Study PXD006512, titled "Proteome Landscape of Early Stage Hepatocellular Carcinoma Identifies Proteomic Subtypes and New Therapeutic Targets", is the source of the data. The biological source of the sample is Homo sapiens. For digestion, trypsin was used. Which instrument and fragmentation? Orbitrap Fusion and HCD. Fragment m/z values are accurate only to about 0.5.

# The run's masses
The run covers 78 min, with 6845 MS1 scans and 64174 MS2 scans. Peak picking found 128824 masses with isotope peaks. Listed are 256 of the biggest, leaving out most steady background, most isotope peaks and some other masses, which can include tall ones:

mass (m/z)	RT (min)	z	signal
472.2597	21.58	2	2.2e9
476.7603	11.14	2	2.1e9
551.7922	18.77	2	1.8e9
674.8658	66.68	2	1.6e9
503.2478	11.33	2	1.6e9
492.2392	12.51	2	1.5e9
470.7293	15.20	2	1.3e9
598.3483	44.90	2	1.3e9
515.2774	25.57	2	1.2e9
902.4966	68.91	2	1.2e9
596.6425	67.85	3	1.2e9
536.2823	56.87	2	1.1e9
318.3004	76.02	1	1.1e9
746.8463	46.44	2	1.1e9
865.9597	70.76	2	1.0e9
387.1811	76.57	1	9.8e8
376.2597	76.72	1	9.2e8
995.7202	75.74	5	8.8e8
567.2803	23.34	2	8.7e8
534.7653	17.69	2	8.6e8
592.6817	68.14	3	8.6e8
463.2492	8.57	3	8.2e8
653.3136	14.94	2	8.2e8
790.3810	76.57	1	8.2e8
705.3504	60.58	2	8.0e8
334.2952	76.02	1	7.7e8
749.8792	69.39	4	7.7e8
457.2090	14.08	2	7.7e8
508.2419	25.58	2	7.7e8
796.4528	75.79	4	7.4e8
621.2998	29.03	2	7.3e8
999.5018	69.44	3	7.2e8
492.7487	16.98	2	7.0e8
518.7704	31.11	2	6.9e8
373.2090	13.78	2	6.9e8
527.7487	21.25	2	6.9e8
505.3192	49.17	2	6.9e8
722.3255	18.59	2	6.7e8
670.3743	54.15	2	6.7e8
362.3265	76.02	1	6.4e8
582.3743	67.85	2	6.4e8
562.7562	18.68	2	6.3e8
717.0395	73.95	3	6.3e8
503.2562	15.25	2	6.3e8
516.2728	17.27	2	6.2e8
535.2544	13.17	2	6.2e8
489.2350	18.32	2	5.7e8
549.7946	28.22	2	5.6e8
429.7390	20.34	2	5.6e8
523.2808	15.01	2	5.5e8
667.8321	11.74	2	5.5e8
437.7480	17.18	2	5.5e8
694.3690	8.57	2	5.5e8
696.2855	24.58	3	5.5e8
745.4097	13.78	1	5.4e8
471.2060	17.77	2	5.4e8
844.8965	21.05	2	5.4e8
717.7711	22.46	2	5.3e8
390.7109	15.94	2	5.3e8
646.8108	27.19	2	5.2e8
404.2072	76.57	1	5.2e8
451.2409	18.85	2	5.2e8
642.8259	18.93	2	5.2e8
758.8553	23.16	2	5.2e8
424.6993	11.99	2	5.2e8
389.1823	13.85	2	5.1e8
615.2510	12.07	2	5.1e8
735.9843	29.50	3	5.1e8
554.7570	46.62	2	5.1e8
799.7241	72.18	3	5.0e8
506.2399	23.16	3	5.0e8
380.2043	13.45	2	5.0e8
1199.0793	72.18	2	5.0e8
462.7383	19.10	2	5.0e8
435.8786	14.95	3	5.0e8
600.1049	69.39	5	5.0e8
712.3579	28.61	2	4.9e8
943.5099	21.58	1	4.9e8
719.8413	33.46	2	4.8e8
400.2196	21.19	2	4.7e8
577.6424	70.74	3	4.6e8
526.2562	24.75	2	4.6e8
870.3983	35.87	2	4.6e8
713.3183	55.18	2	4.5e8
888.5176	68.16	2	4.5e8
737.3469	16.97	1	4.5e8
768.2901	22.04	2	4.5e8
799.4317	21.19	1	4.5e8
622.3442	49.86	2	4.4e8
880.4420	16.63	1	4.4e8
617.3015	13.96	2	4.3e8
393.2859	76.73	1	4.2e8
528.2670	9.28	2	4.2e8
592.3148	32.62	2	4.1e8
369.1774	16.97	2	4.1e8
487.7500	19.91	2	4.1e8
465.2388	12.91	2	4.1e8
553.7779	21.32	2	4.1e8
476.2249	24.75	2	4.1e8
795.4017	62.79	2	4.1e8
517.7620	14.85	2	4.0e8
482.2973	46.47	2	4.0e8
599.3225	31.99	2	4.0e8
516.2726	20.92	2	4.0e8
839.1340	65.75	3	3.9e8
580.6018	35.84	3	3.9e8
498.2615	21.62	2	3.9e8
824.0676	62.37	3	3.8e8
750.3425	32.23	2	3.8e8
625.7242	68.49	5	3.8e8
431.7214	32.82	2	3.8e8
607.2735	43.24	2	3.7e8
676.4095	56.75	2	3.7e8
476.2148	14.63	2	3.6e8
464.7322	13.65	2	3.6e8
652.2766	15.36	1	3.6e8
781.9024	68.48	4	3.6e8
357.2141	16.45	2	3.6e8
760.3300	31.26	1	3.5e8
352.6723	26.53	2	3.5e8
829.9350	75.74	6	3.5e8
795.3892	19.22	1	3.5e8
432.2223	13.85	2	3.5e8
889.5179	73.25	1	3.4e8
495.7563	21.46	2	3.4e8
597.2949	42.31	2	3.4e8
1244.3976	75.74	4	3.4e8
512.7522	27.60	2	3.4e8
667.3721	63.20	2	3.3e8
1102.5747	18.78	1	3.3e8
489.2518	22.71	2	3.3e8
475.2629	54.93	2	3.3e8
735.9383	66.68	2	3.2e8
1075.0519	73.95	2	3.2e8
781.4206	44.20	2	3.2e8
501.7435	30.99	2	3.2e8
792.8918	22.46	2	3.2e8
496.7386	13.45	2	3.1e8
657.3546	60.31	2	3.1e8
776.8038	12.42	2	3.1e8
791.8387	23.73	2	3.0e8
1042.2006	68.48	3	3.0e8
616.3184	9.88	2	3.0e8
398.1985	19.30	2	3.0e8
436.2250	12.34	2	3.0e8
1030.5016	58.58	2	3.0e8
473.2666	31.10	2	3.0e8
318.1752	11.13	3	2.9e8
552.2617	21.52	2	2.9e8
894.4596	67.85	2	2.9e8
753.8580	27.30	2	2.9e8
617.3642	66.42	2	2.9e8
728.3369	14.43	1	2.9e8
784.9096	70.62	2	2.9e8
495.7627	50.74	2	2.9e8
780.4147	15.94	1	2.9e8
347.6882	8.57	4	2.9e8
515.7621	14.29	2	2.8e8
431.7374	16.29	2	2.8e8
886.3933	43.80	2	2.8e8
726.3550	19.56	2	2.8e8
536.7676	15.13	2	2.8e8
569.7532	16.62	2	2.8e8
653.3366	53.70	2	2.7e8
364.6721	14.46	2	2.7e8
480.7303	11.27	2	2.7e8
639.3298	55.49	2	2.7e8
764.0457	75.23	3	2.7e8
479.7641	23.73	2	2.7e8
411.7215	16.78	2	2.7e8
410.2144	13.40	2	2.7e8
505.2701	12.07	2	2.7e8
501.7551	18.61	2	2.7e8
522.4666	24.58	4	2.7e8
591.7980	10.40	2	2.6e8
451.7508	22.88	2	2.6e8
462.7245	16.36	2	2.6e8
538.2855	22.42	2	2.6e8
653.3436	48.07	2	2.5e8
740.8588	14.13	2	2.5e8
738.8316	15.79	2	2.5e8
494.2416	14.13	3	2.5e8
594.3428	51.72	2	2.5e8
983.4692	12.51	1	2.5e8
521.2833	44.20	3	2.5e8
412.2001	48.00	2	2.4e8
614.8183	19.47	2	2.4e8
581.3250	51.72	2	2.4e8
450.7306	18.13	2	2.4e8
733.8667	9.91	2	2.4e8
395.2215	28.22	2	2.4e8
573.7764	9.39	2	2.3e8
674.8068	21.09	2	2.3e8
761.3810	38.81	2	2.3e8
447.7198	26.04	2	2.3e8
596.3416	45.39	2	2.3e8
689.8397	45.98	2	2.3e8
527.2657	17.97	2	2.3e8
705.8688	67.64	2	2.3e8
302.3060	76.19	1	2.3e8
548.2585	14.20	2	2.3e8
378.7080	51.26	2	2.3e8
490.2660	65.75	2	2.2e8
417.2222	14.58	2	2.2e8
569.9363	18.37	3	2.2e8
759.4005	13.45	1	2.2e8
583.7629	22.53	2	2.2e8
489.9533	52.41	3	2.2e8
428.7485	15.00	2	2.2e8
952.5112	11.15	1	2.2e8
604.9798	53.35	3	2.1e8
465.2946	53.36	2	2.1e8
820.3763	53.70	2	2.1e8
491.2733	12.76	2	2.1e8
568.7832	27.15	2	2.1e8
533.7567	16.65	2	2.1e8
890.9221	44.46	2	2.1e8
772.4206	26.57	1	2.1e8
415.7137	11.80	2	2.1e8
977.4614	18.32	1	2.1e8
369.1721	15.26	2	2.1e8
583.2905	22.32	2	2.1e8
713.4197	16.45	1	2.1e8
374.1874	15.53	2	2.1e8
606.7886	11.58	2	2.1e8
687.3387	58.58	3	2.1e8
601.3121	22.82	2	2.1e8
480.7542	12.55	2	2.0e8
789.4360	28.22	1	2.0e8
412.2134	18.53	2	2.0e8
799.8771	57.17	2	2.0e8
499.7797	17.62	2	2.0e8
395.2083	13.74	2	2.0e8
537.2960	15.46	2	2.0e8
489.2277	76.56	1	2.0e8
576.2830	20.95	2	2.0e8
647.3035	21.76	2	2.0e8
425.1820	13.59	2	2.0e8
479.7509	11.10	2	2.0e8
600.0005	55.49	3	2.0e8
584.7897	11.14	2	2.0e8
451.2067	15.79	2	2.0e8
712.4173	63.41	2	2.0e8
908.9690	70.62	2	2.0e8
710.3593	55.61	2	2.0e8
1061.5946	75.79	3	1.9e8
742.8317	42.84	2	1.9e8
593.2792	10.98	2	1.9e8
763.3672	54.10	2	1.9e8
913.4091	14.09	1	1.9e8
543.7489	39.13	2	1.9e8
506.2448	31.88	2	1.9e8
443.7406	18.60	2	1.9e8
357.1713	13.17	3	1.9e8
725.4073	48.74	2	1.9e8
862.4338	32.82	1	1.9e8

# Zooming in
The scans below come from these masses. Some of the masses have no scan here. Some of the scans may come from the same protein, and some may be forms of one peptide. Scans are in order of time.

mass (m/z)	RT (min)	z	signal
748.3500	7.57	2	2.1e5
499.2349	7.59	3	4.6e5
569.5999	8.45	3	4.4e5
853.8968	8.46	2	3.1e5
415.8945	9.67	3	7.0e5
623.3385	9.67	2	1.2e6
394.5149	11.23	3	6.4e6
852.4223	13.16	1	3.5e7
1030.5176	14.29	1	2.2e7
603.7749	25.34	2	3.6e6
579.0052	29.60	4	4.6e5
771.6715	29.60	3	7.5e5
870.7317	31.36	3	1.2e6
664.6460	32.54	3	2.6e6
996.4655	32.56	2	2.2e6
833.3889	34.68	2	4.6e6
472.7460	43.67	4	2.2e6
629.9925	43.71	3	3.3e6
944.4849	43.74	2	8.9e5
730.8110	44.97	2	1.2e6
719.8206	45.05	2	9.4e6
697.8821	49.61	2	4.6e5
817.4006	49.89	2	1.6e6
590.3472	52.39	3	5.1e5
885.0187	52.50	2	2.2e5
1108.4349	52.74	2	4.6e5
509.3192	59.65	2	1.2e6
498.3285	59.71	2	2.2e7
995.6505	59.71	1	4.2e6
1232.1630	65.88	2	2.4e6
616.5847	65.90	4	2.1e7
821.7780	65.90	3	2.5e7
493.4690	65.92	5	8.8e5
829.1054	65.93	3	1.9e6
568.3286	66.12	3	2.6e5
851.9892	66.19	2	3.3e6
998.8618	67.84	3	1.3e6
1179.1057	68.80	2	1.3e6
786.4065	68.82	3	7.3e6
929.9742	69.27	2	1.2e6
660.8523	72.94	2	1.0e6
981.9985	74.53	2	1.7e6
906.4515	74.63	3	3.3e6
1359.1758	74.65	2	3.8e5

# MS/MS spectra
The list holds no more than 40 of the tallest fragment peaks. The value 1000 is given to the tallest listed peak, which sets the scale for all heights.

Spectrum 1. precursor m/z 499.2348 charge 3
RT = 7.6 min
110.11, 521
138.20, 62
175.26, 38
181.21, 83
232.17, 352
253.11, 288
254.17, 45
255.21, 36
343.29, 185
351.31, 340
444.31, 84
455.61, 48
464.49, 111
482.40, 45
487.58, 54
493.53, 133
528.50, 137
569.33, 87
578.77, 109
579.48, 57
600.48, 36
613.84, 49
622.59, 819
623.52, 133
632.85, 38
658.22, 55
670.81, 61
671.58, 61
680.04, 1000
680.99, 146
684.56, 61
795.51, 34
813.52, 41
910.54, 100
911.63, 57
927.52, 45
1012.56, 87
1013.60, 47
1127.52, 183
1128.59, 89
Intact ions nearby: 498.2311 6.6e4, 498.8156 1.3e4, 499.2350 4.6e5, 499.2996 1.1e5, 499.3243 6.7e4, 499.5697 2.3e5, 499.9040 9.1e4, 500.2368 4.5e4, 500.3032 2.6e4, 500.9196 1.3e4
Interpretation: HDSTGAPETRPDGR, confident, 99%
Fragment assignments:
- y13^2+, 680.04
- y12^2+, 622.59
- imm H, 110.11
- y2, 232.17
- y6^2+, 351.31
- b2, 253.11
- y10^2+, 528.50
- precursor-H2O^3+, 493.53
- y8^2+, 464.49
- y11^2+, 578.77
- y8-NH3, 910.54
- b6, 569.33
- y4, 444.31
- y13-H2O^2+, 670.81
- y8-NH3 iso1, 911.63
- y8, 927.52
- y7-NH3, 813.52
- b12^2+, 632.85
- y1, 175.26
- y5, 600.48
- b8, 795.51

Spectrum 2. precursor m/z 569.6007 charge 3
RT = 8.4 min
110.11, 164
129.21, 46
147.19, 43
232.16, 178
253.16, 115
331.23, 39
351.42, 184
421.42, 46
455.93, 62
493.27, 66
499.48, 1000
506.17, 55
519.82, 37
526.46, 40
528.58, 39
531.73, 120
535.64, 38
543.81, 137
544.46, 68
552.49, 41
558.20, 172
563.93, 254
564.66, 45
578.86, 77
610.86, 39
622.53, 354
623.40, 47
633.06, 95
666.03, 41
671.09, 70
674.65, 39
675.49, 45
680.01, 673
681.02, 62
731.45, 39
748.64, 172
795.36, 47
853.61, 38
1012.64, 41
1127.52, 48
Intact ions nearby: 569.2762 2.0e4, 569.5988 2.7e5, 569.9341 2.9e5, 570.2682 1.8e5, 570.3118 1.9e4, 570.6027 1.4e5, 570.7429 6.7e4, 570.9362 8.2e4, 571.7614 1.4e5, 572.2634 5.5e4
Relative to scan 1, the neutral mass is about 211.10 Da heavier. Recurring here: that scan's y2, y6^2+, y10^2+, y11^2+, y12^2+ and y13^2+.
Interpretation: NPHDSTGAPETRPDGR, confident, 99%
Fragment assignments:
- y14^3+ or y9^2+, 499.48
- y13^2+, 680.01
- y12^2+, 622.53
- precursor-H2O^3+, 563.93
- y6^2+, 351.42
- y2, 232.16
- y14^2+, 748.64
- imm H, 110.11
- y15^3+, 531.73
- y11^2+, 578.86
- y10^2+, 528.58
- b3-H2O, 331.23

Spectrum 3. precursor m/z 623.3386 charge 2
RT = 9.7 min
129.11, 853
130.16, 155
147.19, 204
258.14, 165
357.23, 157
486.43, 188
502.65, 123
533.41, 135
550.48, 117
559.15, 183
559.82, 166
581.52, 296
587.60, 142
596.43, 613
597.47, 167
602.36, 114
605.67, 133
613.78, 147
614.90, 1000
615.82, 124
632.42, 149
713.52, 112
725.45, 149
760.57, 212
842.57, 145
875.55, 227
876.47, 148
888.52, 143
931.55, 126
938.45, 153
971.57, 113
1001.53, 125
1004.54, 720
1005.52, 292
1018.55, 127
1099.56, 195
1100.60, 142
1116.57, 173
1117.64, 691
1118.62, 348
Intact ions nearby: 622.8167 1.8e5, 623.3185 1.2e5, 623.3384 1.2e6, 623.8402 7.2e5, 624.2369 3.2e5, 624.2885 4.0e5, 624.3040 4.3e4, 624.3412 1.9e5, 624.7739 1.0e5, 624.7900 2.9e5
Interpretation: KLEDKVEQEK, confident, 99%
Fragment assignments:
- y1-H2O, 129.11
- y8, 1004.54
- y9, 1117.64
- b5-H2O, 596.43
- y9 iso1, 1118.62
- y8 iso1, 1005.52
- y7, 875.55
- y6, 760.57
- y1, 147.19
- b9, 1099.56
- b4, 486.43
- b5-H2O iso1, 597.47
- y2-H2O, 258.14
- y5, 632.42
- y7 iso1, 876.47
- b7, 842.57
- y4, 533.41
- b9^2+ or y9-H2O^2+, 550.48
- b6, 713.52

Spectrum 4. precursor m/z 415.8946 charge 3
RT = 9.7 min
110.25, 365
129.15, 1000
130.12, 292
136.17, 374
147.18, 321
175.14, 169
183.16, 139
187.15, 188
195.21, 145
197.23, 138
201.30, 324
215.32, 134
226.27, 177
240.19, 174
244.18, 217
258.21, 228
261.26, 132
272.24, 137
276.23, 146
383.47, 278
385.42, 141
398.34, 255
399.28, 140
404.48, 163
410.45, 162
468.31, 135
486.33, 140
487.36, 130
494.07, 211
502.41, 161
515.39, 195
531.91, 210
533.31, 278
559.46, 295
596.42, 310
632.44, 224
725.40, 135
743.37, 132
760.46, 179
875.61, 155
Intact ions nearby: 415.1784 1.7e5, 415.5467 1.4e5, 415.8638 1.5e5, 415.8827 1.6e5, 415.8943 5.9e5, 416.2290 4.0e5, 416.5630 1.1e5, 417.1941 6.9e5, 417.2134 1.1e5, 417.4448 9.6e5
Same neutral mass as scan 3, in a different charge state and at about the same time. Recurring here: scan 3's b4, y1, y4, y5, y6 and y7.
Interpretation: KLEDKVEQEK, confident, 99%
Fragment assignments:
- y1-H2O, 129.15
- y1, 147.18
- b5-H2O, 596.42
- y9^2+, 559.46
- y4, 533.31
- y2-H2O, 258.21
- y5, 632.44
- y6, 760.46
- y7, 875.61
- y2, 276.23
- b4, 486.33
- b4-H2O, 468.31

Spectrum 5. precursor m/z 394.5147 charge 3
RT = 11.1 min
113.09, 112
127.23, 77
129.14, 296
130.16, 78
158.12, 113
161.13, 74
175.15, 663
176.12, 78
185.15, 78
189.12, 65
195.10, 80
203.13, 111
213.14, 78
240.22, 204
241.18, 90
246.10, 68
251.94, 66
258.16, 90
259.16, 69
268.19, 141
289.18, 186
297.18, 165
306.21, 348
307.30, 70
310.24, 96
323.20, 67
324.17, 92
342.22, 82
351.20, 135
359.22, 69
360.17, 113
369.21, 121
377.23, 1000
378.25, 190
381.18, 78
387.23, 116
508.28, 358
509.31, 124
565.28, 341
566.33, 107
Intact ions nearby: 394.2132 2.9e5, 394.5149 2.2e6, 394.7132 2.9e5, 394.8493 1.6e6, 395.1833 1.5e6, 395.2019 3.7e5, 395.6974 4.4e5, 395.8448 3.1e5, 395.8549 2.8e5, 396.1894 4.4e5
Interpretation: EKEETGMAMR, confident, 99%
Fragment assignments:
- y3, 377.23
- y1, 175.15
- y4, 508.28
- y2, 306.21
- y5, 565.28
- b2-H2O, 240.22
- y3 iso1, 378.25
- y2-NH3, 289.18
- y4 iso1, 509.31
- b3-H2O, 369.21
- b3, 387.23
- y1-NH3, 158.12
- y3-NH3, 360.17
- y5 iso1, 566.33
- b2, 258.16
- y3^2+, 189.12

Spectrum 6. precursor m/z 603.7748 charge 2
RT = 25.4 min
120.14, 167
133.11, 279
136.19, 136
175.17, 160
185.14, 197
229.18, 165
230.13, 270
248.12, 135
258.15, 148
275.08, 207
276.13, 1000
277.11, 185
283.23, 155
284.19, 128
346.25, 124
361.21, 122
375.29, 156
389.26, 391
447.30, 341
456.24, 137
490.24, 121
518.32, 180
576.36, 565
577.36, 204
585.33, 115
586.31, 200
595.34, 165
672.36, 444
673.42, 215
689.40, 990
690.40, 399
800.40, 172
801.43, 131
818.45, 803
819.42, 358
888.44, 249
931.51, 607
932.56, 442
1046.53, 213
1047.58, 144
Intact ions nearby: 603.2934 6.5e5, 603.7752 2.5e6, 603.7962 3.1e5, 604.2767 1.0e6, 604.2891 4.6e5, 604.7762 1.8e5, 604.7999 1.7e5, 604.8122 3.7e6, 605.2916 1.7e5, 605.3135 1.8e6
Interpretation: C[Carbamidomethyl]DLELETNGR, confident, 99%
Fragment assignments:
- b2, 276.13
- y6, 689.40
- y7, 818.45
- y8, 931.51
- y5, 576.36
- y6-NH3, 672.36
- y8 iso1, 932.56
- y6 iso1, 690.40
- b3, 389.26
- y7 iso1, 819.42
- y4, 447.30
- a1, 133.11
- y6-NH3 iso1, 673.42
- y9, 1046.53
- y5 iso1, 577.36
- b4, 518.32
- y7-H2O, 800.40
- y1, 175.17
- b2-H2O, 258.15
- y9 iso1, 1047.58
- a2, 248.12
- y3, 346.25
- a3, 361.21
- a4, 490.24

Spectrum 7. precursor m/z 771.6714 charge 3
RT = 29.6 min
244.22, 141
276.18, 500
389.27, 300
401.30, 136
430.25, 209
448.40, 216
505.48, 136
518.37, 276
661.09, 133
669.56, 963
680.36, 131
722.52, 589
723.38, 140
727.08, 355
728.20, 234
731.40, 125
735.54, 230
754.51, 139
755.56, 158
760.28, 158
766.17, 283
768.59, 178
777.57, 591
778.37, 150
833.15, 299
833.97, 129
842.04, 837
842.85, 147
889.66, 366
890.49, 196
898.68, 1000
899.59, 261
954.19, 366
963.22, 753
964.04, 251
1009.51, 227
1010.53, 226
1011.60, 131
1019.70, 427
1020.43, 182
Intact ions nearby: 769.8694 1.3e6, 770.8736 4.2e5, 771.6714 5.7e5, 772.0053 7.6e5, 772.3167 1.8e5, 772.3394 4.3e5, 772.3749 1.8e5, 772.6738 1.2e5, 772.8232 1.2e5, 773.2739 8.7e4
Against scan 6, the neutral mass is about 1106.46 Da heavier. Shared peaks include scan 6's b2, b3 and b4.
Interpretation: C[Carbamidomethyl]DLELETN[Deamidated]GRDHHTADLC[Carbamidomethyl]R, fairly confident, 85%; C[Carbamidomethyl]DLELETNGR[Deamidated]DHHTADLC[Carbamidomethyl]R, doubtful, 5%
The peaks do not settle the modification site.
Fragment assignments, assuming the first:
- y15^2+, 898.68
- y11^2+, 669.56
- y14^2+, 842.04
- y16^2+, 963.22
- y13^2+, 777.57
- b2, 276.18
- y17^2+, 1019.70
- y12^2+, 727.08
- b3, 389.27
- y14-H2O^2+, 833.15
- b4, 518.37
- y6, 735.54
- y8, 1009.51
- y3, 448.40
- y3-H2O, 430.25
- y13-H2O^2+, 768.59
- y8^2+, 505.48
- y17^3+, 680.36

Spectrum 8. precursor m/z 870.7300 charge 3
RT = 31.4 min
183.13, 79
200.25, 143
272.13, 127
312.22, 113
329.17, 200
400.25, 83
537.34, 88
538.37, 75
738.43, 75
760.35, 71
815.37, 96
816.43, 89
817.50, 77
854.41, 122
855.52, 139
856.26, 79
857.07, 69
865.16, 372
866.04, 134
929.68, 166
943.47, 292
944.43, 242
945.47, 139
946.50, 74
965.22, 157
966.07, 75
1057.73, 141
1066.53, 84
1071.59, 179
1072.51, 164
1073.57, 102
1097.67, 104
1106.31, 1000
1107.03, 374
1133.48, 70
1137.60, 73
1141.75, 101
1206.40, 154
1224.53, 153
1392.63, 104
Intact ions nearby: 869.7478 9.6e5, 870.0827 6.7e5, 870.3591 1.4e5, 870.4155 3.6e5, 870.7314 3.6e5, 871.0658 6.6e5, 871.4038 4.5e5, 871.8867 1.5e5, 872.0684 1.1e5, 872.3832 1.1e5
Interpretation: AQEAPGQAEPPAAAEVQGAGNENEPR with a sodium ion in place of a proton (+21.982 Da); the site is not settled, fairly confident, 90%
Fragment assignments:
- y22^2+, 1106.31
- y9, 943.47
- b3, 329.17
- y10, 1071.59
- y18^2+, 929.68
- y19^2+, 965.22
- y24^2+, 1206.40
- b2, 200.25
- y21^2+, 1057.73
- y2, 272.13
- b3-NH3, 312.22
- y13, 1392.63
- y23^2+, 1141.75
- y7, 815.37
- b6-NH3, 537.34
- b4, 400.25
- b2-NH3, 183.13

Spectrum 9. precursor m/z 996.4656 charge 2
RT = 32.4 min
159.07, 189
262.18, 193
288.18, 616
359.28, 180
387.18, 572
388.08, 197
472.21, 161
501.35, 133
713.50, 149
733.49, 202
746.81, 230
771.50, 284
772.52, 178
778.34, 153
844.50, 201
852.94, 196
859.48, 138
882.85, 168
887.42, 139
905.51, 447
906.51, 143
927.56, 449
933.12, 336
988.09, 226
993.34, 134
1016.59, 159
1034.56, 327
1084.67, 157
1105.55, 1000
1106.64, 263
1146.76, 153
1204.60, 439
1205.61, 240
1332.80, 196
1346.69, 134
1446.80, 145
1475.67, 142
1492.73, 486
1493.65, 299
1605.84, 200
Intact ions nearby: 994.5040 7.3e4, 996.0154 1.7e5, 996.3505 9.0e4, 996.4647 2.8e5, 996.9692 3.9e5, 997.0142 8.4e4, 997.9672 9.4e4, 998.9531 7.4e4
Interpretation: TGEVIC[Carbamidomethyl]QVAEGDKEDVDK, confident, 99%
Fragment assignments:
- y10, 1105.55
- b3, 288.18
- b4, 387.18
- y13, 1492.73
- y8, 905.51
- y11, 1204.60
- y9, 1034.56
- y13 iso1, 1493.65
- b7-NH3, 771.50
- y10 iso1, 1106.64
- y11 iso1, 1205.61
- y13^2+, 746.81
- y6, 733.49
- y14, 1605.84
- b4 iso1, 388.08
- y12, 1332.80
- y15^2+, 852.94
- y2, 262.18
- b2, 159.07
- a4, 359.28
- b7-NH3 iso1, 772.52
- y9-H2O, 1016.59
- y8 iso1, 906.51
- y13-NH3, 1475.67
- b8, 887.42
- a8, 859.48

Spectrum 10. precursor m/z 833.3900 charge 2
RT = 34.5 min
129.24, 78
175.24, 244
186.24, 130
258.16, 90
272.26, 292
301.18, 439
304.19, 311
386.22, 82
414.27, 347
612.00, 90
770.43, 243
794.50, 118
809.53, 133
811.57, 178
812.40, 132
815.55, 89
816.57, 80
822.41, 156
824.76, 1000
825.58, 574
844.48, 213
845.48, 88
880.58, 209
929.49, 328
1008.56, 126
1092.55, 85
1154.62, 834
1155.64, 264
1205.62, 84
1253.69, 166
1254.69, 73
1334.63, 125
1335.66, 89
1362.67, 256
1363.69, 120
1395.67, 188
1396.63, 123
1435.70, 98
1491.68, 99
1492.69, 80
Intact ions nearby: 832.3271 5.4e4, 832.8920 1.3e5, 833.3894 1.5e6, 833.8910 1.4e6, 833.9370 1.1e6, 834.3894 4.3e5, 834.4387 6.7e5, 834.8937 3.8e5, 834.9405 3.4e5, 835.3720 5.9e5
Interpretation: no peptide assigned

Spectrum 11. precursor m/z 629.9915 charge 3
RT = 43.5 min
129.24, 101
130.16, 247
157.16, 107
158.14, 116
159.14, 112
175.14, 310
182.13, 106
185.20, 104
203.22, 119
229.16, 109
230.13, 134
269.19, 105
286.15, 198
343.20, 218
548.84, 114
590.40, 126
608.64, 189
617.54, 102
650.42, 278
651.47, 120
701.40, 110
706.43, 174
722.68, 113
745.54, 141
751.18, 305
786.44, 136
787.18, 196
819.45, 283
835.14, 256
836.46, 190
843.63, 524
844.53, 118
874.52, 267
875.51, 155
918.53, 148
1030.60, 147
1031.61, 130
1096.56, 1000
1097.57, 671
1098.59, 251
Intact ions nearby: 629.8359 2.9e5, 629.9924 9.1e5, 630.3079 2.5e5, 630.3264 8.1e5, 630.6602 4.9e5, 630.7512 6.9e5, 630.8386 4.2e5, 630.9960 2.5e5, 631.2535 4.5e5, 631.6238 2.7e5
Interpretation: TTNAGPLHPYWPQHLR, confident, 99%
Fragment assignments:
- y8, 1096.56
- y8 iso1, 1097.57
- y14^2+, 843.63
- y1, 175.14
- y12^2+, 751.18
- y6-NH3, 819.45
- y5, 650.42
- y6, 836.46
- y13^2+, 786.44
- y5 iso1, 651.47
- b2, 203.22
- y1-NH3, 158.14
- y8^2+, 548.84
- y11^2+, 722.68
- y1-H2O, 157.16
- y9^2+, 617.54

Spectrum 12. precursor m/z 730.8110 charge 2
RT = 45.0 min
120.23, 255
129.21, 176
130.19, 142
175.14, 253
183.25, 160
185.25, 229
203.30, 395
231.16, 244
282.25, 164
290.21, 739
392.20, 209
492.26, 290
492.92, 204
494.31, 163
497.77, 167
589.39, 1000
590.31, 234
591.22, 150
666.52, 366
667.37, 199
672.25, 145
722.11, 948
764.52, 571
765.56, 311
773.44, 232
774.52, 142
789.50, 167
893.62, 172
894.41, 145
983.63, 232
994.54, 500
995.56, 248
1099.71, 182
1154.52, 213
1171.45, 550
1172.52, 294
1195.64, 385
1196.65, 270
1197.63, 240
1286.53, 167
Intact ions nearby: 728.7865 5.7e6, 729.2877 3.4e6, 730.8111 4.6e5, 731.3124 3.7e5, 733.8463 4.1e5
Interpretation: unknown

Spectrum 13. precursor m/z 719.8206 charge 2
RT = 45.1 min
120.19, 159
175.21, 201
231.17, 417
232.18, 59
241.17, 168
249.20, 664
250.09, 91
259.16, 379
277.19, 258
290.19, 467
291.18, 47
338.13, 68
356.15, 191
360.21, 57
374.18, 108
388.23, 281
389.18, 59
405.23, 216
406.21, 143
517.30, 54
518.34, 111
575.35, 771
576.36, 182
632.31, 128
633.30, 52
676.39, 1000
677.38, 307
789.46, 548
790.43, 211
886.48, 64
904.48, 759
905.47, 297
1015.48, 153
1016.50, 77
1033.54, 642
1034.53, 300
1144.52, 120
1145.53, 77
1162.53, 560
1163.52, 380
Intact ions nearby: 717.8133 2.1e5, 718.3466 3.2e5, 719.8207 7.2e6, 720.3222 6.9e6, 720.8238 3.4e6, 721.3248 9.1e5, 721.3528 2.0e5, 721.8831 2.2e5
Interpretation: EFEEDLTGIDDR, confident, 99%
Fragment assignments:
- y6, 676.39
- y5, 575.35
- y8, 904.48
- a2, 249.20
- y9, 1033.54
- y10, 1162.53
- y7, 789.46
- y2, 290.19
- y10 iso1, 1163.52
- b2-H2O, 259.16
- y6 iso1, 677.38
- b9, 1034.53
- y8 iso1, 905.47
- b3-H2O or y3-NH3, 388.23
- b2, 277.19
- y3, 405.23
- y7 iso1, 790.43
- y1, 175.21
- y5 iso1, 576.36
- imm F, 120.19
- y9-H2O, 1015.48
- b3, 406.21
- b5-H2O, 632.31
- y10-H2O, 1144.52
- y4, 518.34
- y8-H2O, 886.48

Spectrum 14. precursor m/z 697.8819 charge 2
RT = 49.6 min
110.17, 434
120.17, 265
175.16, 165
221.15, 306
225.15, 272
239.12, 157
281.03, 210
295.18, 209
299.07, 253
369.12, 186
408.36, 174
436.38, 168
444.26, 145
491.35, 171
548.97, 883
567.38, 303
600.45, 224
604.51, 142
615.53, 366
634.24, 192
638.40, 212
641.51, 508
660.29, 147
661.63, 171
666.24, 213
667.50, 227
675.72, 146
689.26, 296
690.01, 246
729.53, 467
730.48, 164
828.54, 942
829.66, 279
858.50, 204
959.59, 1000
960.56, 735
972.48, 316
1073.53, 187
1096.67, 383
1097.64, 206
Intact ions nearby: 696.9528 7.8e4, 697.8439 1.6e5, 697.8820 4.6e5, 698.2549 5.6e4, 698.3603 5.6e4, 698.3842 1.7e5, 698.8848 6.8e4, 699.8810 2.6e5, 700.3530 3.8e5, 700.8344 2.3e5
Interpretation: LGQHMVEQLLAR, confident, 99%
Fragment assignments:
- y8, 959.59
- y7, 828.54
- y9^2+, 548.97
- y8 iso1, 960.56
- y11^2+, 641.51
- y6, 729.53
- imm H, 110.17
- y9, 1096.67
- b5, 567.38
- precursor-H2O^2+, 689.26
- y7 iso1, 829.66
- y5, 600.45
- a6, 638.40
- y9 iso1, 1097.64
- a4, 408.36
- b4, 436.38
- y1, 175.16
- y6 iso1, 730.48

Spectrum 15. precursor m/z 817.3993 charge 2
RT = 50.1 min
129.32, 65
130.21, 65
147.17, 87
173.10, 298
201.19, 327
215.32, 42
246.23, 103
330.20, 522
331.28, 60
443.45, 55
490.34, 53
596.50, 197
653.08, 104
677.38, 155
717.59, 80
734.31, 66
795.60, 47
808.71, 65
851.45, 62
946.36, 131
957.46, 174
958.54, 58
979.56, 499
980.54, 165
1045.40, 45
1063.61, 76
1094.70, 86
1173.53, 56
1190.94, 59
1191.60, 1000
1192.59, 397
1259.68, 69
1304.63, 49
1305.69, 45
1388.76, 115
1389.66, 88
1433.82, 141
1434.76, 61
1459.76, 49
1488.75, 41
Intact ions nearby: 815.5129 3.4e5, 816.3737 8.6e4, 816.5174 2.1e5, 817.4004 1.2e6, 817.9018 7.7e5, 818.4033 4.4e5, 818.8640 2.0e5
Interpretation: TVEIPDPVEAGEEVK with a sodium ion in place of a proton (+21.982 Da); the site is not settled, fairly confident, 90%
Fragment assignments:
- y11, 1191.60
- b3, 330.20
- y9, 979.56
- y11 iso1, 1192.59
- b2, 201.19
- a2, 173.10
- y11^2+, 596.50
- y9 iso1, 980.54
- y13, 1433.82
- b13, 1388.76
- y12^2+, 653.08
- y2, 246.23
- b13 iso1, 1389.66
- y1, 147.17
- y10, 1094.70
- y13^2+, 717.59
- b12, 1259.68
- b7-H2O, 734.31
- y1-H2O, 129.32
- precursor-H2O^2+, 808.71
- b8, 851.45
- y13 iso1, 1434.76
- y11-H2O, 1173.53
- b4, 443.45
- y9^2+, 490.34
- a14, 1459.76
- y12, 1304.63
- y12 iso1, 1305.69

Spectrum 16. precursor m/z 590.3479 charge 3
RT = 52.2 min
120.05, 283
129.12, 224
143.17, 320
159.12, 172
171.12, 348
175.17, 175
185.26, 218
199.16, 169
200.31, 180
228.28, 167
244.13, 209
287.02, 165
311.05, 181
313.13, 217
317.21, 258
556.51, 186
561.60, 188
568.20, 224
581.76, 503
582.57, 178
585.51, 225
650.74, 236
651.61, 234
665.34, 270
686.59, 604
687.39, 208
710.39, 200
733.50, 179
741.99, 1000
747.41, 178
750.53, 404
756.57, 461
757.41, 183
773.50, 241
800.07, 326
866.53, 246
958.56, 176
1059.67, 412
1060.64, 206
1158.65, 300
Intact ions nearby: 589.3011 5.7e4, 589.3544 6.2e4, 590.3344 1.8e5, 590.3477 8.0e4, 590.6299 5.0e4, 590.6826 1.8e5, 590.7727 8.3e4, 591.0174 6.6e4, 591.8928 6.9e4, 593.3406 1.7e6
Interpretation: GLVQALQTK[Carbamidomethyl]VTQQGLK, fairly confident, 90%
Fragment assignments:
- y12^2+, 686.59
- y9, 1059.67
- y13^2+, 750.53
- b2, 171.12
- y14^2+, 800.07
- a2, 143.17
- y3, 317.21
- y7, 773.50
- y11^2+, 650.74
- y10-H2O^2+, 585.51
- y1-H2O, 129.12
- y9 iso1, 1060.64
- b7, 710.39
- y8, 958.56
- y3^2+, 159.12

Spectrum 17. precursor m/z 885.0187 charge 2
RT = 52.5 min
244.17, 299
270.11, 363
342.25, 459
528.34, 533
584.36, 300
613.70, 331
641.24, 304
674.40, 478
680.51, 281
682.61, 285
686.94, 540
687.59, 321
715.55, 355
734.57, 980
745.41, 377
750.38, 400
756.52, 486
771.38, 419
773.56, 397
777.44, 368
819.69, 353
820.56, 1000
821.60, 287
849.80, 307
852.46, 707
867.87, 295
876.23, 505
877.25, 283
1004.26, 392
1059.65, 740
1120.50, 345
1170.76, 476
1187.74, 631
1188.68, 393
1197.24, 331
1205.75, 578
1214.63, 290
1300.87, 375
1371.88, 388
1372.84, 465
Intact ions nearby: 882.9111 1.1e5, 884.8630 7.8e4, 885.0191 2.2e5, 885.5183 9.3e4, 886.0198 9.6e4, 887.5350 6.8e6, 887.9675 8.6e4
Interpretation: GLVQALQTK[Carbamidomethyl]VTQQGLK, tentative, 40%
Fragment assignments:
- y9, 1059.65
- y10, 1187.74
- precursor-H2O^2+, 876.23
- y6, 674.40
- y7, 773.56
- y10 iso1, 1188.68
- y12, 1371.88
- y11, 1300.87
- b3, 270.11
- a7, 682.61

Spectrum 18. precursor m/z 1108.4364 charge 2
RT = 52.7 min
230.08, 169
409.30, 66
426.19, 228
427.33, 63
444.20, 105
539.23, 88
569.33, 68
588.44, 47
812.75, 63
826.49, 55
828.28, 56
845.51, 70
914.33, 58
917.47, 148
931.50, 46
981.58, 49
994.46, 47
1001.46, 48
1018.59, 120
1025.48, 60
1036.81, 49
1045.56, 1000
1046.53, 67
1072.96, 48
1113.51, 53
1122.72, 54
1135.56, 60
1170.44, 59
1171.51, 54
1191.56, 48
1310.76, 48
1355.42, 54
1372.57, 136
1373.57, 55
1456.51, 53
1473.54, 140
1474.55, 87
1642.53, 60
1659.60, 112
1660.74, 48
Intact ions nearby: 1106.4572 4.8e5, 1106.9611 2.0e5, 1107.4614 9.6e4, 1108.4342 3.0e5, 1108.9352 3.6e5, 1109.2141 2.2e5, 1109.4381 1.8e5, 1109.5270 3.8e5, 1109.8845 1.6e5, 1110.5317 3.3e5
Interpretation: DNLTLWTSDQQDDDGGEGNN and a sodium ion in place of a proton (+21.982 Da), position not fixed by the fragments, tentative, 40%
Fragment assignments:
- b4-H2O, 426.19
- b2, 230.08
- y14, 1473.54
- y13, 1372.57
- a9, 1018.59
- y15, 1659.60
- b4, 444.20
- b5-H2O, 539.23
- y14 iso1, 1474.55
- b9, 1046.53
- y10-NH3, 1025.48
- y15-NH3, 1642.53
- y11, 1170.44
- y9, 914.33
- y13 iso1, 1373.57
- b7-H2O, 826.49
- y13-NH3, 1355.42
- y11 iso1, 1171.51
- y14-NH3, 1456.51
- y15 iso1, 1660.74
- b8, 931.50

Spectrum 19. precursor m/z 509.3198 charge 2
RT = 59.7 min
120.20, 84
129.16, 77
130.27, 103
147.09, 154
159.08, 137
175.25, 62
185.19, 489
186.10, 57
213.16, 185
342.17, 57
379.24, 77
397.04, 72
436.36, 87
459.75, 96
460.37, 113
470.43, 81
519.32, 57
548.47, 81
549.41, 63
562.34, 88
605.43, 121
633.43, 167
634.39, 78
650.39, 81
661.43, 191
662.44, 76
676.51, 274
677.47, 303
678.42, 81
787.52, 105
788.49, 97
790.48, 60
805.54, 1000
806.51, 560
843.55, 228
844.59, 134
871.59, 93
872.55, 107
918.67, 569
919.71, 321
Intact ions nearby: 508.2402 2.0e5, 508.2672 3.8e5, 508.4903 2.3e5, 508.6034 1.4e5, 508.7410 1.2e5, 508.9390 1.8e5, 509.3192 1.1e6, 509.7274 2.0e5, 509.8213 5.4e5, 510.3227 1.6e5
Interpretation: no peptide assigned

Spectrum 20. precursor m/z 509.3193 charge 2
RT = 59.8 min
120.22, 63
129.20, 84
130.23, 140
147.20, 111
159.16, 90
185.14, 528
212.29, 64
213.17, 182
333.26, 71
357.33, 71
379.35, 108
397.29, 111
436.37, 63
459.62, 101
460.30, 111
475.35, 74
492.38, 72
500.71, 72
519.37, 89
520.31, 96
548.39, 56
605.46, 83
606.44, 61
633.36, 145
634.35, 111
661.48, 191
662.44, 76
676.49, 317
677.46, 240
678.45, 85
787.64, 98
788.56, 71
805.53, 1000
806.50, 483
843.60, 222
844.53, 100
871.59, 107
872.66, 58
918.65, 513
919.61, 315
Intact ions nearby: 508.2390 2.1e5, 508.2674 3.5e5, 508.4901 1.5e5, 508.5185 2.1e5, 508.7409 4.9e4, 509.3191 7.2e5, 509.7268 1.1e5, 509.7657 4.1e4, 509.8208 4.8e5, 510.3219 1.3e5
Interpretation: not identified

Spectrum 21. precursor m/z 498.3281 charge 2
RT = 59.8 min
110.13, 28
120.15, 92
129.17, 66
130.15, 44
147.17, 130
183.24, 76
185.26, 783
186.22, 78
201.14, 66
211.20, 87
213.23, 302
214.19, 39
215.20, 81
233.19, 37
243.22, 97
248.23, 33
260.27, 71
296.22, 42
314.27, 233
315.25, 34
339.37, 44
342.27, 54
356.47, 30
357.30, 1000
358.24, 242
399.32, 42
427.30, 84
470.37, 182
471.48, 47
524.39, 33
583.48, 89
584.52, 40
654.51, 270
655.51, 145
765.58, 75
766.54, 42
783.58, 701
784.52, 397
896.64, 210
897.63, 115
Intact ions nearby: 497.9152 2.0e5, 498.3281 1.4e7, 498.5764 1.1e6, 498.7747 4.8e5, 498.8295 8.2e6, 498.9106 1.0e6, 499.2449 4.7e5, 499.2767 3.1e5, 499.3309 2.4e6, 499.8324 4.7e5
Interpretation: VLEALLPLK, confident, 99%
Fragment assignments:
- y3, 357.30
- a2, 185.26
- y7, 783.58
- y7 iso1, 784.52
- b2, 213.23
- y6, 654.51
- y3 iso1, 358.24
- a3, 314.27
- y8, 896.64
- y4, 470.37
- y6 iso1, 655.51
- y1, 147.17
- y8 iso1, 897.63
- y2-NH3, 243.22
- y5, 583.48
- y7-H2O, 765.58
- y2, 260.27
- y1-H2O, 129.17
- b3, 342.27
- y4 iso1, 471.48
- y3-H2O, 339.37
- y5 iso1, 584.52

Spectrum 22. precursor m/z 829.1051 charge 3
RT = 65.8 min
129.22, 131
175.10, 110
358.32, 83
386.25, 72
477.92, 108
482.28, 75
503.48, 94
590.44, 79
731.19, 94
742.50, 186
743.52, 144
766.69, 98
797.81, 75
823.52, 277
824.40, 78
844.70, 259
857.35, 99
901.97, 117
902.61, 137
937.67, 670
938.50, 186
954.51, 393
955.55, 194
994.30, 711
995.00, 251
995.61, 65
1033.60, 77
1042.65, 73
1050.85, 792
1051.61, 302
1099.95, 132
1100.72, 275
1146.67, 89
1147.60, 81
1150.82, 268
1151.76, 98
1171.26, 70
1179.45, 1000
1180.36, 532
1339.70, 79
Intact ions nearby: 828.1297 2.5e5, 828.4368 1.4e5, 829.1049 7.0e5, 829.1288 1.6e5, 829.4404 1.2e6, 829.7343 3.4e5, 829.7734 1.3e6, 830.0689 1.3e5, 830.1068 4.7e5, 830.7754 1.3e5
Interpretation: KGTVLLADNVIC[Carbamidomethyl]PGAPDFLAHVR with a sodium ion in place of a proton (+21.982 Da); the site is not settled, fairly confident, 90%
Fragment assignments:
- y22^2+ or y11, 1179.45
- y19^2+, 1050.85
- y18^2+, 994.30
- y17^2+, 937.67
- y8, 954.51
- precursor-H2O^3+, 823.52
- y21^2+, 1150.82
- y8 iso1, 955.55
- y6, 742.50
- y20^2+, 1099.95
- y16^2+, 901.97
- y1, 175.10
- y8^2+, 477.92
- y7, 857.35
- b15^2+, 766.69
- b14^2+, 731.19
- b11, 1146.67
- a4, 358.32
- b11 iso1, 1147.60
- y11^2+, 590.44
- y12, 1339.70
- b10, 1033.60
- b4, 386.25

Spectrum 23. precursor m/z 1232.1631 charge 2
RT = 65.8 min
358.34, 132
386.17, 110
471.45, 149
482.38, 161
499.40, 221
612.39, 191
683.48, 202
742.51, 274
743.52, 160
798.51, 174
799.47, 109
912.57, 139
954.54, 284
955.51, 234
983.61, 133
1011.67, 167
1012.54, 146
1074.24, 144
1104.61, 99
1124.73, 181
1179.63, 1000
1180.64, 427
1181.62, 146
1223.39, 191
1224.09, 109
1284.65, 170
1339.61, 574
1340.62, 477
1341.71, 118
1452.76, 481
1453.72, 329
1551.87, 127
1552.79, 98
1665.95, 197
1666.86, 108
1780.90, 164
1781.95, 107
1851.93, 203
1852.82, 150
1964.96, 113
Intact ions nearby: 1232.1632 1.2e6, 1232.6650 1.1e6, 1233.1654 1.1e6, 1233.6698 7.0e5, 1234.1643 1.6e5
Relative to scan 22, this peptide measures about 21.98 Da lighter. Shared peaks include that scan's b4, y6, y8 and y12. Moved by the same mass: scan 22's b10 to 1011.67, b11 to 1124.73.
Interpretation: KGTVLLADNVIC[Carbamidomethyl]PGAPDFLAHVR, confident, 99%
Fragment assignments:
- y11, 1179.63
- y12, 1339.61
- y13, 1452.76
- y12 iso1, 1340.62
- y11 iso1, 1180.64
- y13 iso1, 1453.72
- y8, 954.54
- y6, 742.51
- b5, 499.40
- y17, 1851.93
- b7, 683.48
- y15, 1665.95
- b6, 612.39
- precursor-H2O^2+, 1223.39
- b11, 1124.73
- b8, 798.51
- b12, 1284.65
- b10, 1011.67
- y16, 1780.90
- y4 or b5-NH3, 482.38
- y6 iso1, 743.52
- y17 iso1, 1852.82
- a5, 471.45
- b9, 912.57
- a10, 983.61
- a4, 358.34
- y14, 1551.87
- y18, 1964.96
- b4, 386.17
- b8 iso1, 799.47
- y15 iso1, 1666.86
- y16 iso1, 1781.95
- y14 iso1, 1552.79

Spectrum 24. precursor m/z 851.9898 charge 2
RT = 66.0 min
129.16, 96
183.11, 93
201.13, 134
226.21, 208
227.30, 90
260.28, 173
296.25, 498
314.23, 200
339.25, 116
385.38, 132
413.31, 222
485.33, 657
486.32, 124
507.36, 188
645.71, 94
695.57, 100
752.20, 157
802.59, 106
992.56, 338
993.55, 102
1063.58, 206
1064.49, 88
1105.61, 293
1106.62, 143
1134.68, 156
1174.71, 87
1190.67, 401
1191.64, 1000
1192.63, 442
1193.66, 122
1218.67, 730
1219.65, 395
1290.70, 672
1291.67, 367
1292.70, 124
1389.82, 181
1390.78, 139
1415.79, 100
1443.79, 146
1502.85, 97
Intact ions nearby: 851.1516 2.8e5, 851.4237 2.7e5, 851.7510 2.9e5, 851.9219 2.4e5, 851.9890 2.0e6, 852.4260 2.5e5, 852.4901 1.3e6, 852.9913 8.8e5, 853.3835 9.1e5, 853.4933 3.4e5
Interpretation: VTLVVGASQDIIPQLK, carrying a sodium ion in place of a proton (+21.982 Da) at an undetermined site, fairly confident, 90%
Fragment assignments:
- y11, 1191.64
- b12, 1218.67
- y12, 1290.70
- y4, 485.33
- b3-H2O, 296.25
- y11 iso1, 1192.63
- a12, 1190.67
- b12 iso1, 1219.65
- y12 iso1, 1291.67
- b10, 992.56
- b11, 1105.61
- b4, 413.31
- y9, 1063.58
- b3, 314.23
- y13, 1389.82
- y2, 260.28
- y14^2+, 752.20
- y10, 1134.68
- b14, 1443.79
- b11 iso1, 1106.62
- y13 iso1, 1390.78
- b2, 201.13
- a4, 385.38
- y4 iso1, 486.32
- y15^2+, 802.59
- b10 iso1, 993.55
- a14, 1415.79
- y13^2+, 695.57
- y14, 1502.85
- y1-H2O, 129.16
- b2-H2O, 183.11
- y9 iso1, 1064.49
- y11-NH3, 1174.71

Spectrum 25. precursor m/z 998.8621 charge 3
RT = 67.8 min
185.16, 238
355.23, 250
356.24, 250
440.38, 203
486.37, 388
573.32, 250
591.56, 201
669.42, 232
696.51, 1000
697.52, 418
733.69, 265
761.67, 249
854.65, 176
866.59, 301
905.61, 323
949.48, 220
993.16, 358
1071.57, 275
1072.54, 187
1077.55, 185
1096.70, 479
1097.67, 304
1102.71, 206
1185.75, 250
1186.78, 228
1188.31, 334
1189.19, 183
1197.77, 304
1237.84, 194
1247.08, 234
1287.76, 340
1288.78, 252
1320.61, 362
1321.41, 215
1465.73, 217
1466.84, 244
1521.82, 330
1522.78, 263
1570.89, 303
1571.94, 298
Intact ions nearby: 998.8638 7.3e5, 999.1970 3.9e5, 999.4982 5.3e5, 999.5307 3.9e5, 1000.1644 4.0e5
Interpretation: unidentified

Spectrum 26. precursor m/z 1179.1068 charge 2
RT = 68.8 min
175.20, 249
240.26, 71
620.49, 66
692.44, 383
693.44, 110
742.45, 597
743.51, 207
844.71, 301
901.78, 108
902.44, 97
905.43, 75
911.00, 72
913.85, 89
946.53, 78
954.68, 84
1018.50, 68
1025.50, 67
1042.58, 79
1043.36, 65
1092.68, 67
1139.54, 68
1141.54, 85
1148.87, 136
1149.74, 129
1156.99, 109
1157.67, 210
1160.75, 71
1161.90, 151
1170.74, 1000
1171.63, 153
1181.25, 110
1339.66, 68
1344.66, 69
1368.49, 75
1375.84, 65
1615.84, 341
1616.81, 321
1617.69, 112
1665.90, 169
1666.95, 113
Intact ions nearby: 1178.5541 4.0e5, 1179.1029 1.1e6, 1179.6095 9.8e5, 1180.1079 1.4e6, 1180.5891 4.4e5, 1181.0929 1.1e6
Interpretation: GTVLLADNVIC[Carbamidomethyl]PGAPDFLAHVR with a sodium ion in place of a proton (+21.982 Da); the site is not settled, tentative, 40%
Fragment assignments:
- y6, 742.45
- b7, 692.44
- b16, 1615.84
- b16 iso1, 1616.81
- y1, 175.20
- y6 iso1, 743.51
- y15, 1665.90
- y15 iso1, 1666.95
- b7 iso1, 693.44
- y8, 954.68
- b20^2+, 1042.58
- b9, 905.43
- b3-H2O, 240.26
- b11-H2O, 1160.75
- b10, 1018.50
- y12, 1339.66
- y9, 1025.50
- a14, 1375.84

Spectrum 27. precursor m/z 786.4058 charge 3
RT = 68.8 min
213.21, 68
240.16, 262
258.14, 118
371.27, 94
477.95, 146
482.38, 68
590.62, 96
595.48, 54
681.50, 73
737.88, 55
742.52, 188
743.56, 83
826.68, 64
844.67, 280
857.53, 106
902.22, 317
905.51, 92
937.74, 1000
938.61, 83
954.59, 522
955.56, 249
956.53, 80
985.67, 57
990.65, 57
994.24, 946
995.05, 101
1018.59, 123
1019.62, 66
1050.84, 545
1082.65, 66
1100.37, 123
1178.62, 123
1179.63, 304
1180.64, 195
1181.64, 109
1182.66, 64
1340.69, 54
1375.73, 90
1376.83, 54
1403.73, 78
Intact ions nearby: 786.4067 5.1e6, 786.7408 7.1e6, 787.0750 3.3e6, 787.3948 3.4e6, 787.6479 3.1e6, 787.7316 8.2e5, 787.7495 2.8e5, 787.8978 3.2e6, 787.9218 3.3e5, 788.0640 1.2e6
Against scan 22, this peptide measures about 128.10 Da lighter. Recurring here: scan 22's y8, y8^2+, y11^2+, y16^2+, y17^2+, y18^2+, y19^2+ and y20^2+. Moved by the same mass: that scan's b4 to 258.14 (b3 here), b10 to 905.51 (b9 here), b11 to 1018.59 (b10 here).
Interpretation: GTVLLADNVIC[Carbamidomethyl]PGAPDFLAHVR + a sodium ion in place of a proton (+21.982 Da) (site open), fairly confident, 90%
Fragment assignments:
- y17^2+, 937.74
- y18^2+, 994.24
- y19^2+, 1050.84
- y8, 954.59
- y16^2+, 902.22
- y11, 1179.63
- b3-H2O, 240.16
- y8 iso1, 955.56
- y11 iso1, 1180.64
- y6, 742.52
- y8^2+, 477.95
- b10, 1018.59
- b11, 1178.62
- y20^2+, 1100.37
- b3, 258.14
- y7, 857.53
- y11^2+, 590.62
- b4, 371.27
- b9, 905.51
- a14, 1375.73
- y6 iso1, 743.56
- b14, 1403.73
- y4, 482.38
- y10, 1082.65
- b10 iso1, 1019.62
- a10, 990.65
- y5, 595.48

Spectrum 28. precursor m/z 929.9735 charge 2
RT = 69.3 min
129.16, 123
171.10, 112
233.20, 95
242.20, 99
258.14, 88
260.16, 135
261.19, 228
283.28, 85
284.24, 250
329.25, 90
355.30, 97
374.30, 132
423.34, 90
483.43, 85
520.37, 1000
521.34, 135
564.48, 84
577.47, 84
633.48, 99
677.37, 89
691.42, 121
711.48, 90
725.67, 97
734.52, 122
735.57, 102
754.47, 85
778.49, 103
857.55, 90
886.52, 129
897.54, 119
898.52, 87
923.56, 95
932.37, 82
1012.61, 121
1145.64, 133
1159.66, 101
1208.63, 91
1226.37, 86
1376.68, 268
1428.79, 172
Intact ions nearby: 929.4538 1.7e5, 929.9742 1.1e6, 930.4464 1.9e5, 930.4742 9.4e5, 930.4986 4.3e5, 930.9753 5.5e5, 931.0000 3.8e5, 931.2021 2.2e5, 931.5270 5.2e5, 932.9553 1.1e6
Interpretation: LGLAQGC[Carbamidomethyl]FDYTIPYIK, confident, 99%
Fragment assignments:
- y4, 520.37
- y11, 1376.68
- b3, 284.24
- y2, 260.16
- y4 iso1, 521.34
- y1-H2O, 129.16
- y6, 734.52
- y8, 1012.61
- y7, 897.54
- b2, 171.10
- y9, 1159.66
- y2-H2O, 242.20
- y5, 633.48
- b4, 355.30
- b11-H2O, 1208.63
- y3, 423.34
- y7 iso1, 898.52
- b5, 483.43

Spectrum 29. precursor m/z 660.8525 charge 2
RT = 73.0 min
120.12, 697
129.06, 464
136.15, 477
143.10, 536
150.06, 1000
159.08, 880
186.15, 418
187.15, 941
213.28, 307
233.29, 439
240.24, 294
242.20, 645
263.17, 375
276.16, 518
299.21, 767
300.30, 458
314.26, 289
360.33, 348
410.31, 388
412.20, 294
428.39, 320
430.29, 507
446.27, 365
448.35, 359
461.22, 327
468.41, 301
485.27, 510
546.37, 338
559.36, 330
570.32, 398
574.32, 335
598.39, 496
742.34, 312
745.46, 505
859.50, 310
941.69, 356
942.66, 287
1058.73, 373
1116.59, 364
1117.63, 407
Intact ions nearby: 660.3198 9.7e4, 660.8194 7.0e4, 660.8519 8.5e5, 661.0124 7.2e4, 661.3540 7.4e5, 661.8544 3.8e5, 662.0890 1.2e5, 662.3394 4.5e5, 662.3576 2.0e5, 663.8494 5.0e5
Interpretation: SVIQGLFQQGLM, confident, 99%
Fragment assignments:
- y1, 150.06
- b2, 187.15
- a2, 159.08
- imm F, 120.12
- b5, 485.27
- y4-H2O, 430.29
- b7, 745.46
- b6, 598.39
- b4-H2O, 410.31
- y2, 263.17
- b10, 1058.73
- y4, 448.35
- b4, 428.39

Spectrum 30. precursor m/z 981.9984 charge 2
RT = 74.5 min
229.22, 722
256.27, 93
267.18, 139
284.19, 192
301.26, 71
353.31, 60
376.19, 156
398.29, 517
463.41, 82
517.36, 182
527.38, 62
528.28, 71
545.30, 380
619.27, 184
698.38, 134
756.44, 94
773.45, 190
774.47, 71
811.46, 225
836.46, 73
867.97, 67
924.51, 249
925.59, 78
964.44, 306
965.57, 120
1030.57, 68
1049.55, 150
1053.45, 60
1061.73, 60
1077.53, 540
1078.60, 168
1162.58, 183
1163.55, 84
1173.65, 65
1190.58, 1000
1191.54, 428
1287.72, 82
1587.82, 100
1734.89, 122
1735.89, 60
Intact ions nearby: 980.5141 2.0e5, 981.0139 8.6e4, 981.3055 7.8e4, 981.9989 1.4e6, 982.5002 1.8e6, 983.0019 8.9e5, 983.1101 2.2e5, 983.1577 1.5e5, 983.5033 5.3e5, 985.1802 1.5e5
Interpretation: HEPVGVC[Carbamidomethyl]GQIIPWNFPL, confident, 99%
Fragment assignments:
- b11, 1190.58
- y2, 229.22
- b10, 1077.53
- b11 iso1, 1191.54
- b9, 964.44
- y6, 773.45
- b6, 619.27
- a11, 1162.58
- b10 iso1, 1078.60
- y3, 376.19
- a10, 1049.55
- b2, 267.18
- b15, 1734.89
- b9 iso1, 965.57
- b14, 1587.82
- y6-NH3, 756.44
- b4, 463.41
- b12, 1287.72
- b8, 836.46
- y6 iso1, 774.47
- b15^2+, 867.97
- b11-NH3, 1173.65
- b15 iso1, 1735.89

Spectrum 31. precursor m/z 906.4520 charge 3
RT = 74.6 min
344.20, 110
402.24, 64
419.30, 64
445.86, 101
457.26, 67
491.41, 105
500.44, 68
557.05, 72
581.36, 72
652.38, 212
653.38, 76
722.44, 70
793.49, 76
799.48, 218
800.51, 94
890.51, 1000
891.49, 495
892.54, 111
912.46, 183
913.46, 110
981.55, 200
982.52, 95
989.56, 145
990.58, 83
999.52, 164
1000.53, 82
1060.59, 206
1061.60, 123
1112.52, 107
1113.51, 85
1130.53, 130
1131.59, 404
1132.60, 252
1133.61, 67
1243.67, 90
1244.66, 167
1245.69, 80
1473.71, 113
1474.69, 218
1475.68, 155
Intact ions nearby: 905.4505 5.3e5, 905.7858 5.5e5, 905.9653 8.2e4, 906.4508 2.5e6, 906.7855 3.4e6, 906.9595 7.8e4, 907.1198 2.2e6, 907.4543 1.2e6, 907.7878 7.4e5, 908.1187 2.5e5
Interpretation: HSQDLAFLSMLN[Deamidated]DIAAVPATAMPFR, fairly confident, 95%
Fragment assignments:
- y8, 890.51
- y8 iso1, 891.49
- y11, 1131.59
- y11 iso1, 1132.60
- b7, 799.48
- y14, 1474.69
- b6, 652.38
- y10, 1060.59
- b9-H2O, 981.55
- b8, 912.46
- y12, 1244.66
- b9, 999.52
- y14 iso1, 1475.68
- y9, 989.56
- b10, 1130.53
- y10 iso1, 1061.60
- b13, 1473.71
- b8 iso1, 913.46
- b10-H2O, 1112.52
- y8^2+, 445.86
- b7 iso1, 800.51
- b11, 1243.67
- y9 iso1, 990.58
- b9 iso1, 1000.53
- y12 iso1, 1245.69
- y7, 793.49
- b6 iso1, 653.38
- b5, 581.36
- y6, 722.44
- b9^2+, 500.44
- y3-NH3, 402.24
- y3, 419.30

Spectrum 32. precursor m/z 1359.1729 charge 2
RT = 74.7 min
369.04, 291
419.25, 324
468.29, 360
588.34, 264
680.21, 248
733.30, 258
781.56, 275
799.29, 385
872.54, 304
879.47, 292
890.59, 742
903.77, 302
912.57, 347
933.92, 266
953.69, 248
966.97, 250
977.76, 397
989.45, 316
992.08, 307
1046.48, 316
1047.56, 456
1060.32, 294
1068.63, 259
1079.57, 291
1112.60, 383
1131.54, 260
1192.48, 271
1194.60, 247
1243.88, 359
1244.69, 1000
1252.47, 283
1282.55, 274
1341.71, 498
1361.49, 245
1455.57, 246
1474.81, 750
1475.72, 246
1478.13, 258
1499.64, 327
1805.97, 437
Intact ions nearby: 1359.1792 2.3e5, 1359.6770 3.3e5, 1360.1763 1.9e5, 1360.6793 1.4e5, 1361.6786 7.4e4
Same neutral mass as scan 31, in a different charge state and at about the same time. Shared peaks include scan 31's b8, b11, y3, y8, y9, y11, y12 and y14.
Interpretation: HSQDLAFLSMLN[Deamidated]DIAAVPATAMPFR, fairly confident, 95%
Fragment assignments:
- y12, 1244.69
- y14, 1474.81
- y8, 890.59
- y17, 1805.97
- b7, 799.29
- b10-H2O, 1112.60
- b4, 468.29
- b11, 1243.88
- b8, 912.57
- y3, 419.25
- y9, 989.45
- y17^2+, 903.77
- y20-H2O^2+ or y10, 1060.32
- b7-H2O, 781.56
- y11, 1131.54
- b12^2+ or y13^2+, 680.21
- b13-H2O, 1455.57
- y14 iso1, 1475.72

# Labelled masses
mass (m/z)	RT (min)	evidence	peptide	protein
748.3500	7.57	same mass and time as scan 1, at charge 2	HDSTGAPETRPDGR	SDHAF1
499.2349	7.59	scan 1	HDSTGAPETRPDGR	SDHAF1
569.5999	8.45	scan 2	NPHDSTGAPETRPDGR	SDHAF1
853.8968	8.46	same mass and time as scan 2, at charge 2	NPHDSTGAPETRPDGR	SDHAF1
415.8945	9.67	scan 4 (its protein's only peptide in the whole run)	KLEDKVEQEK	GIMAP4 (rests on one peptide)
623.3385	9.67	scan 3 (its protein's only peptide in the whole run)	KLEDKVEQEK	GIMAP4 (rests on one peptide)
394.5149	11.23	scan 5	EKEETGMAMR	TGM2
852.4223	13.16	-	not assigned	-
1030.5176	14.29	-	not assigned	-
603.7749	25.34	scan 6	C[Carbamidomethyl]DLELETNGR	TGM2
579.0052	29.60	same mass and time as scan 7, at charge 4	C[Carbamidomethyl]DLELETN[Deamidated]GRDHHTADLC[Carbamidomethyl]R (site uncertain)	TGM2
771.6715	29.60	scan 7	C[Carbamidomethyl]DLELETN[Deamidated]GRDHHTADLC[Carbamidomethyl]R (site uncertain)	TGM2
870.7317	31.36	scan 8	AQEAPGQAEPPAAAEVQGAGNENEPR with a sodium ion in place of a proton (+21.982 Da); the site is not settled	NHERF1
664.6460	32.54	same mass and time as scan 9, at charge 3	TGEVIC[Carbamidomethyl]QVAEGDKEDVDK	ALDH2
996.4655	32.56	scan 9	TGEVIC[Carbamidomethyl]QVAEGDKEDVDK	ALDH2
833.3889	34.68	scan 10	not assigned	-
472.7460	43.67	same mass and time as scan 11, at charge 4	TTNAGPLHPYWPQHLR	EBP
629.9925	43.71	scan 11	TTNAGPLHPYWPQHLR	EBP
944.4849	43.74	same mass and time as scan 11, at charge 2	TTNAGPLHPYWPQHLR	EBP
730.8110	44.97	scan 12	not assigned	-
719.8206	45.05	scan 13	EFEEDLTGIDDR	RBP1
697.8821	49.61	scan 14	LGQHMVEQLLAR	NSDHL
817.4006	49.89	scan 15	TVEIPDPVEAGEEVK + a sodium ion in place of a proton (+21.982 Da) (site open)	TGM2
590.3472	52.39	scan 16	GLVQALQTK[Carbamidomethyl]VTQQGLK	FASN
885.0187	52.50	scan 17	GLVQALQTK[Carbamidomethyl]VTQQGLK (only a guess)	FASN, if the peptide is right
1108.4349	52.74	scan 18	DNLTLWTSDQQDDDGGEGNN plus a sodium ion in place of a proton (+21.982 Da), site not determined (only a guess)	YWHAG, if the peptide is right
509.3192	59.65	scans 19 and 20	not assigned	-
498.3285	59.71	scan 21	VLEALLPLK	FASN
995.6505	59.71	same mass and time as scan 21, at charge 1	VLEALLPLK	FASN
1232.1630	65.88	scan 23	KGTVLLADNVIC[Carbamidomethyl]PGAPDFLAHVR	COMT
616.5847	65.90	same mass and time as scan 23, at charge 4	KGTVLLADNVIC[Carbamidomethyl]PGAPDFLAHVR	COMT
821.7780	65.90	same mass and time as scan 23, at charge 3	KGTVLLADNVIC[Carbamidomethyl]PGAPDFLAHVR	COMT
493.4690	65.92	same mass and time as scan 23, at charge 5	KGTVLLADNVIC[Carbamidomethyl]PGAPDFLAHVR	COMT
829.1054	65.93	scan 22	KGTVLLADNVIC[Carbamidomethyl]PGAPDFLAHVR and a sodium ion in place of a proton (+21.982 Da), position not fixed by the fragments	COMT
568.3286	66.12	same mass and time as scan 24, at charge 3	VTLVVGASQDIIPQLK, carrying a sodium ion in place of a proton (+21.982 Da) at an undetermined site	COMT
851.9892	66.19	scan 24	VTLVVGASQDIIPQLK, carrying a sodium ion in place of a proton (+21.982 Da) at an undetermined site	COMT
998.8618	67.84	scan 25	not assigned	-
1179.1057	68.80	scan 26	GTVLLADNVIC[Carbamidomethyl]PGAPDFLAHVR + a sodium ion in place of a proton (+21.982 Da) (site open) (only a guess)	COMT, if the peptide is right
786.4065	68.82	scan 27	GTVLLADNVIC[Carbamidomethyl]PGAPDFLAHVR and a sodium ion in place of a proton (+21.982 Da), position not fixed by the fragments	COMT
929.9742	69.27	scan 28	LGLAQGC[Carbamidomethyl]FDYTIPYIK	ACADSB
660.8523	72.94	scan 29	SVIQGLFQQGLM	ACADSB
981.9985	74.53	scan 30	HEPVGVC[Carbamidomethyl]GQIIPWNFPL	ALDH2 (or a close relative)
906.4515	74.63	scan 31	HSQDLAFLSMLN[Deamidated]DIAAVPATAMPFR	FASN
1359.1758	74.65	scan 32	HSQDLAFLSMLN[Deamidated]DIAAVPATAMPFR	FASN

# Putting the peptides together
- Scans 1 and 2: 2 peptides of Succinate dehydrogenase assembly factor 1, mitochondrial (SDHAF1, A6NFY7). These scans cover residues 100-115 of its 115 residues.
- Scans 5, 6, 7 and 15: 4 peptides of Protein-glutamine gamma-glutamyltransferase 2 (TGM2, P21980). These scans cover residues 10-28, 467-476 and 635-649 of its 687 residues.
- Scans 9 and 30: 2 peptides of Aldehyde dehydrogenase, mitochondrial (ALDH2, P05091). These scans cover residues 61-78 and 173-189 of its 517 residues. 1 of the peptides could also come from a close relative.
- Scans 16, 21, 31 and 32: 3 peptides of Fatty acid synthase (FASN, P49327). These scans cover residues 444-468, 1143-1158 and 2383-2391 of its 2511 residues. Scan 17 may belong here too.
- Scans 22, 23, 24 and 27: 3 peptides of Catechol O-methyltransferase (COMT, P21964). These scans cover residues 162-177 and 212-234 of its 271 residues. Scan 26 may belong here too.
- Scans 28 and 29: 2 peptides of Short/branched chain specific acyl-CoA dehydrogenase, mitochondrial (ACADSB, P45954). These scans cover residues 92-103 and 302-317 of its 432 residues.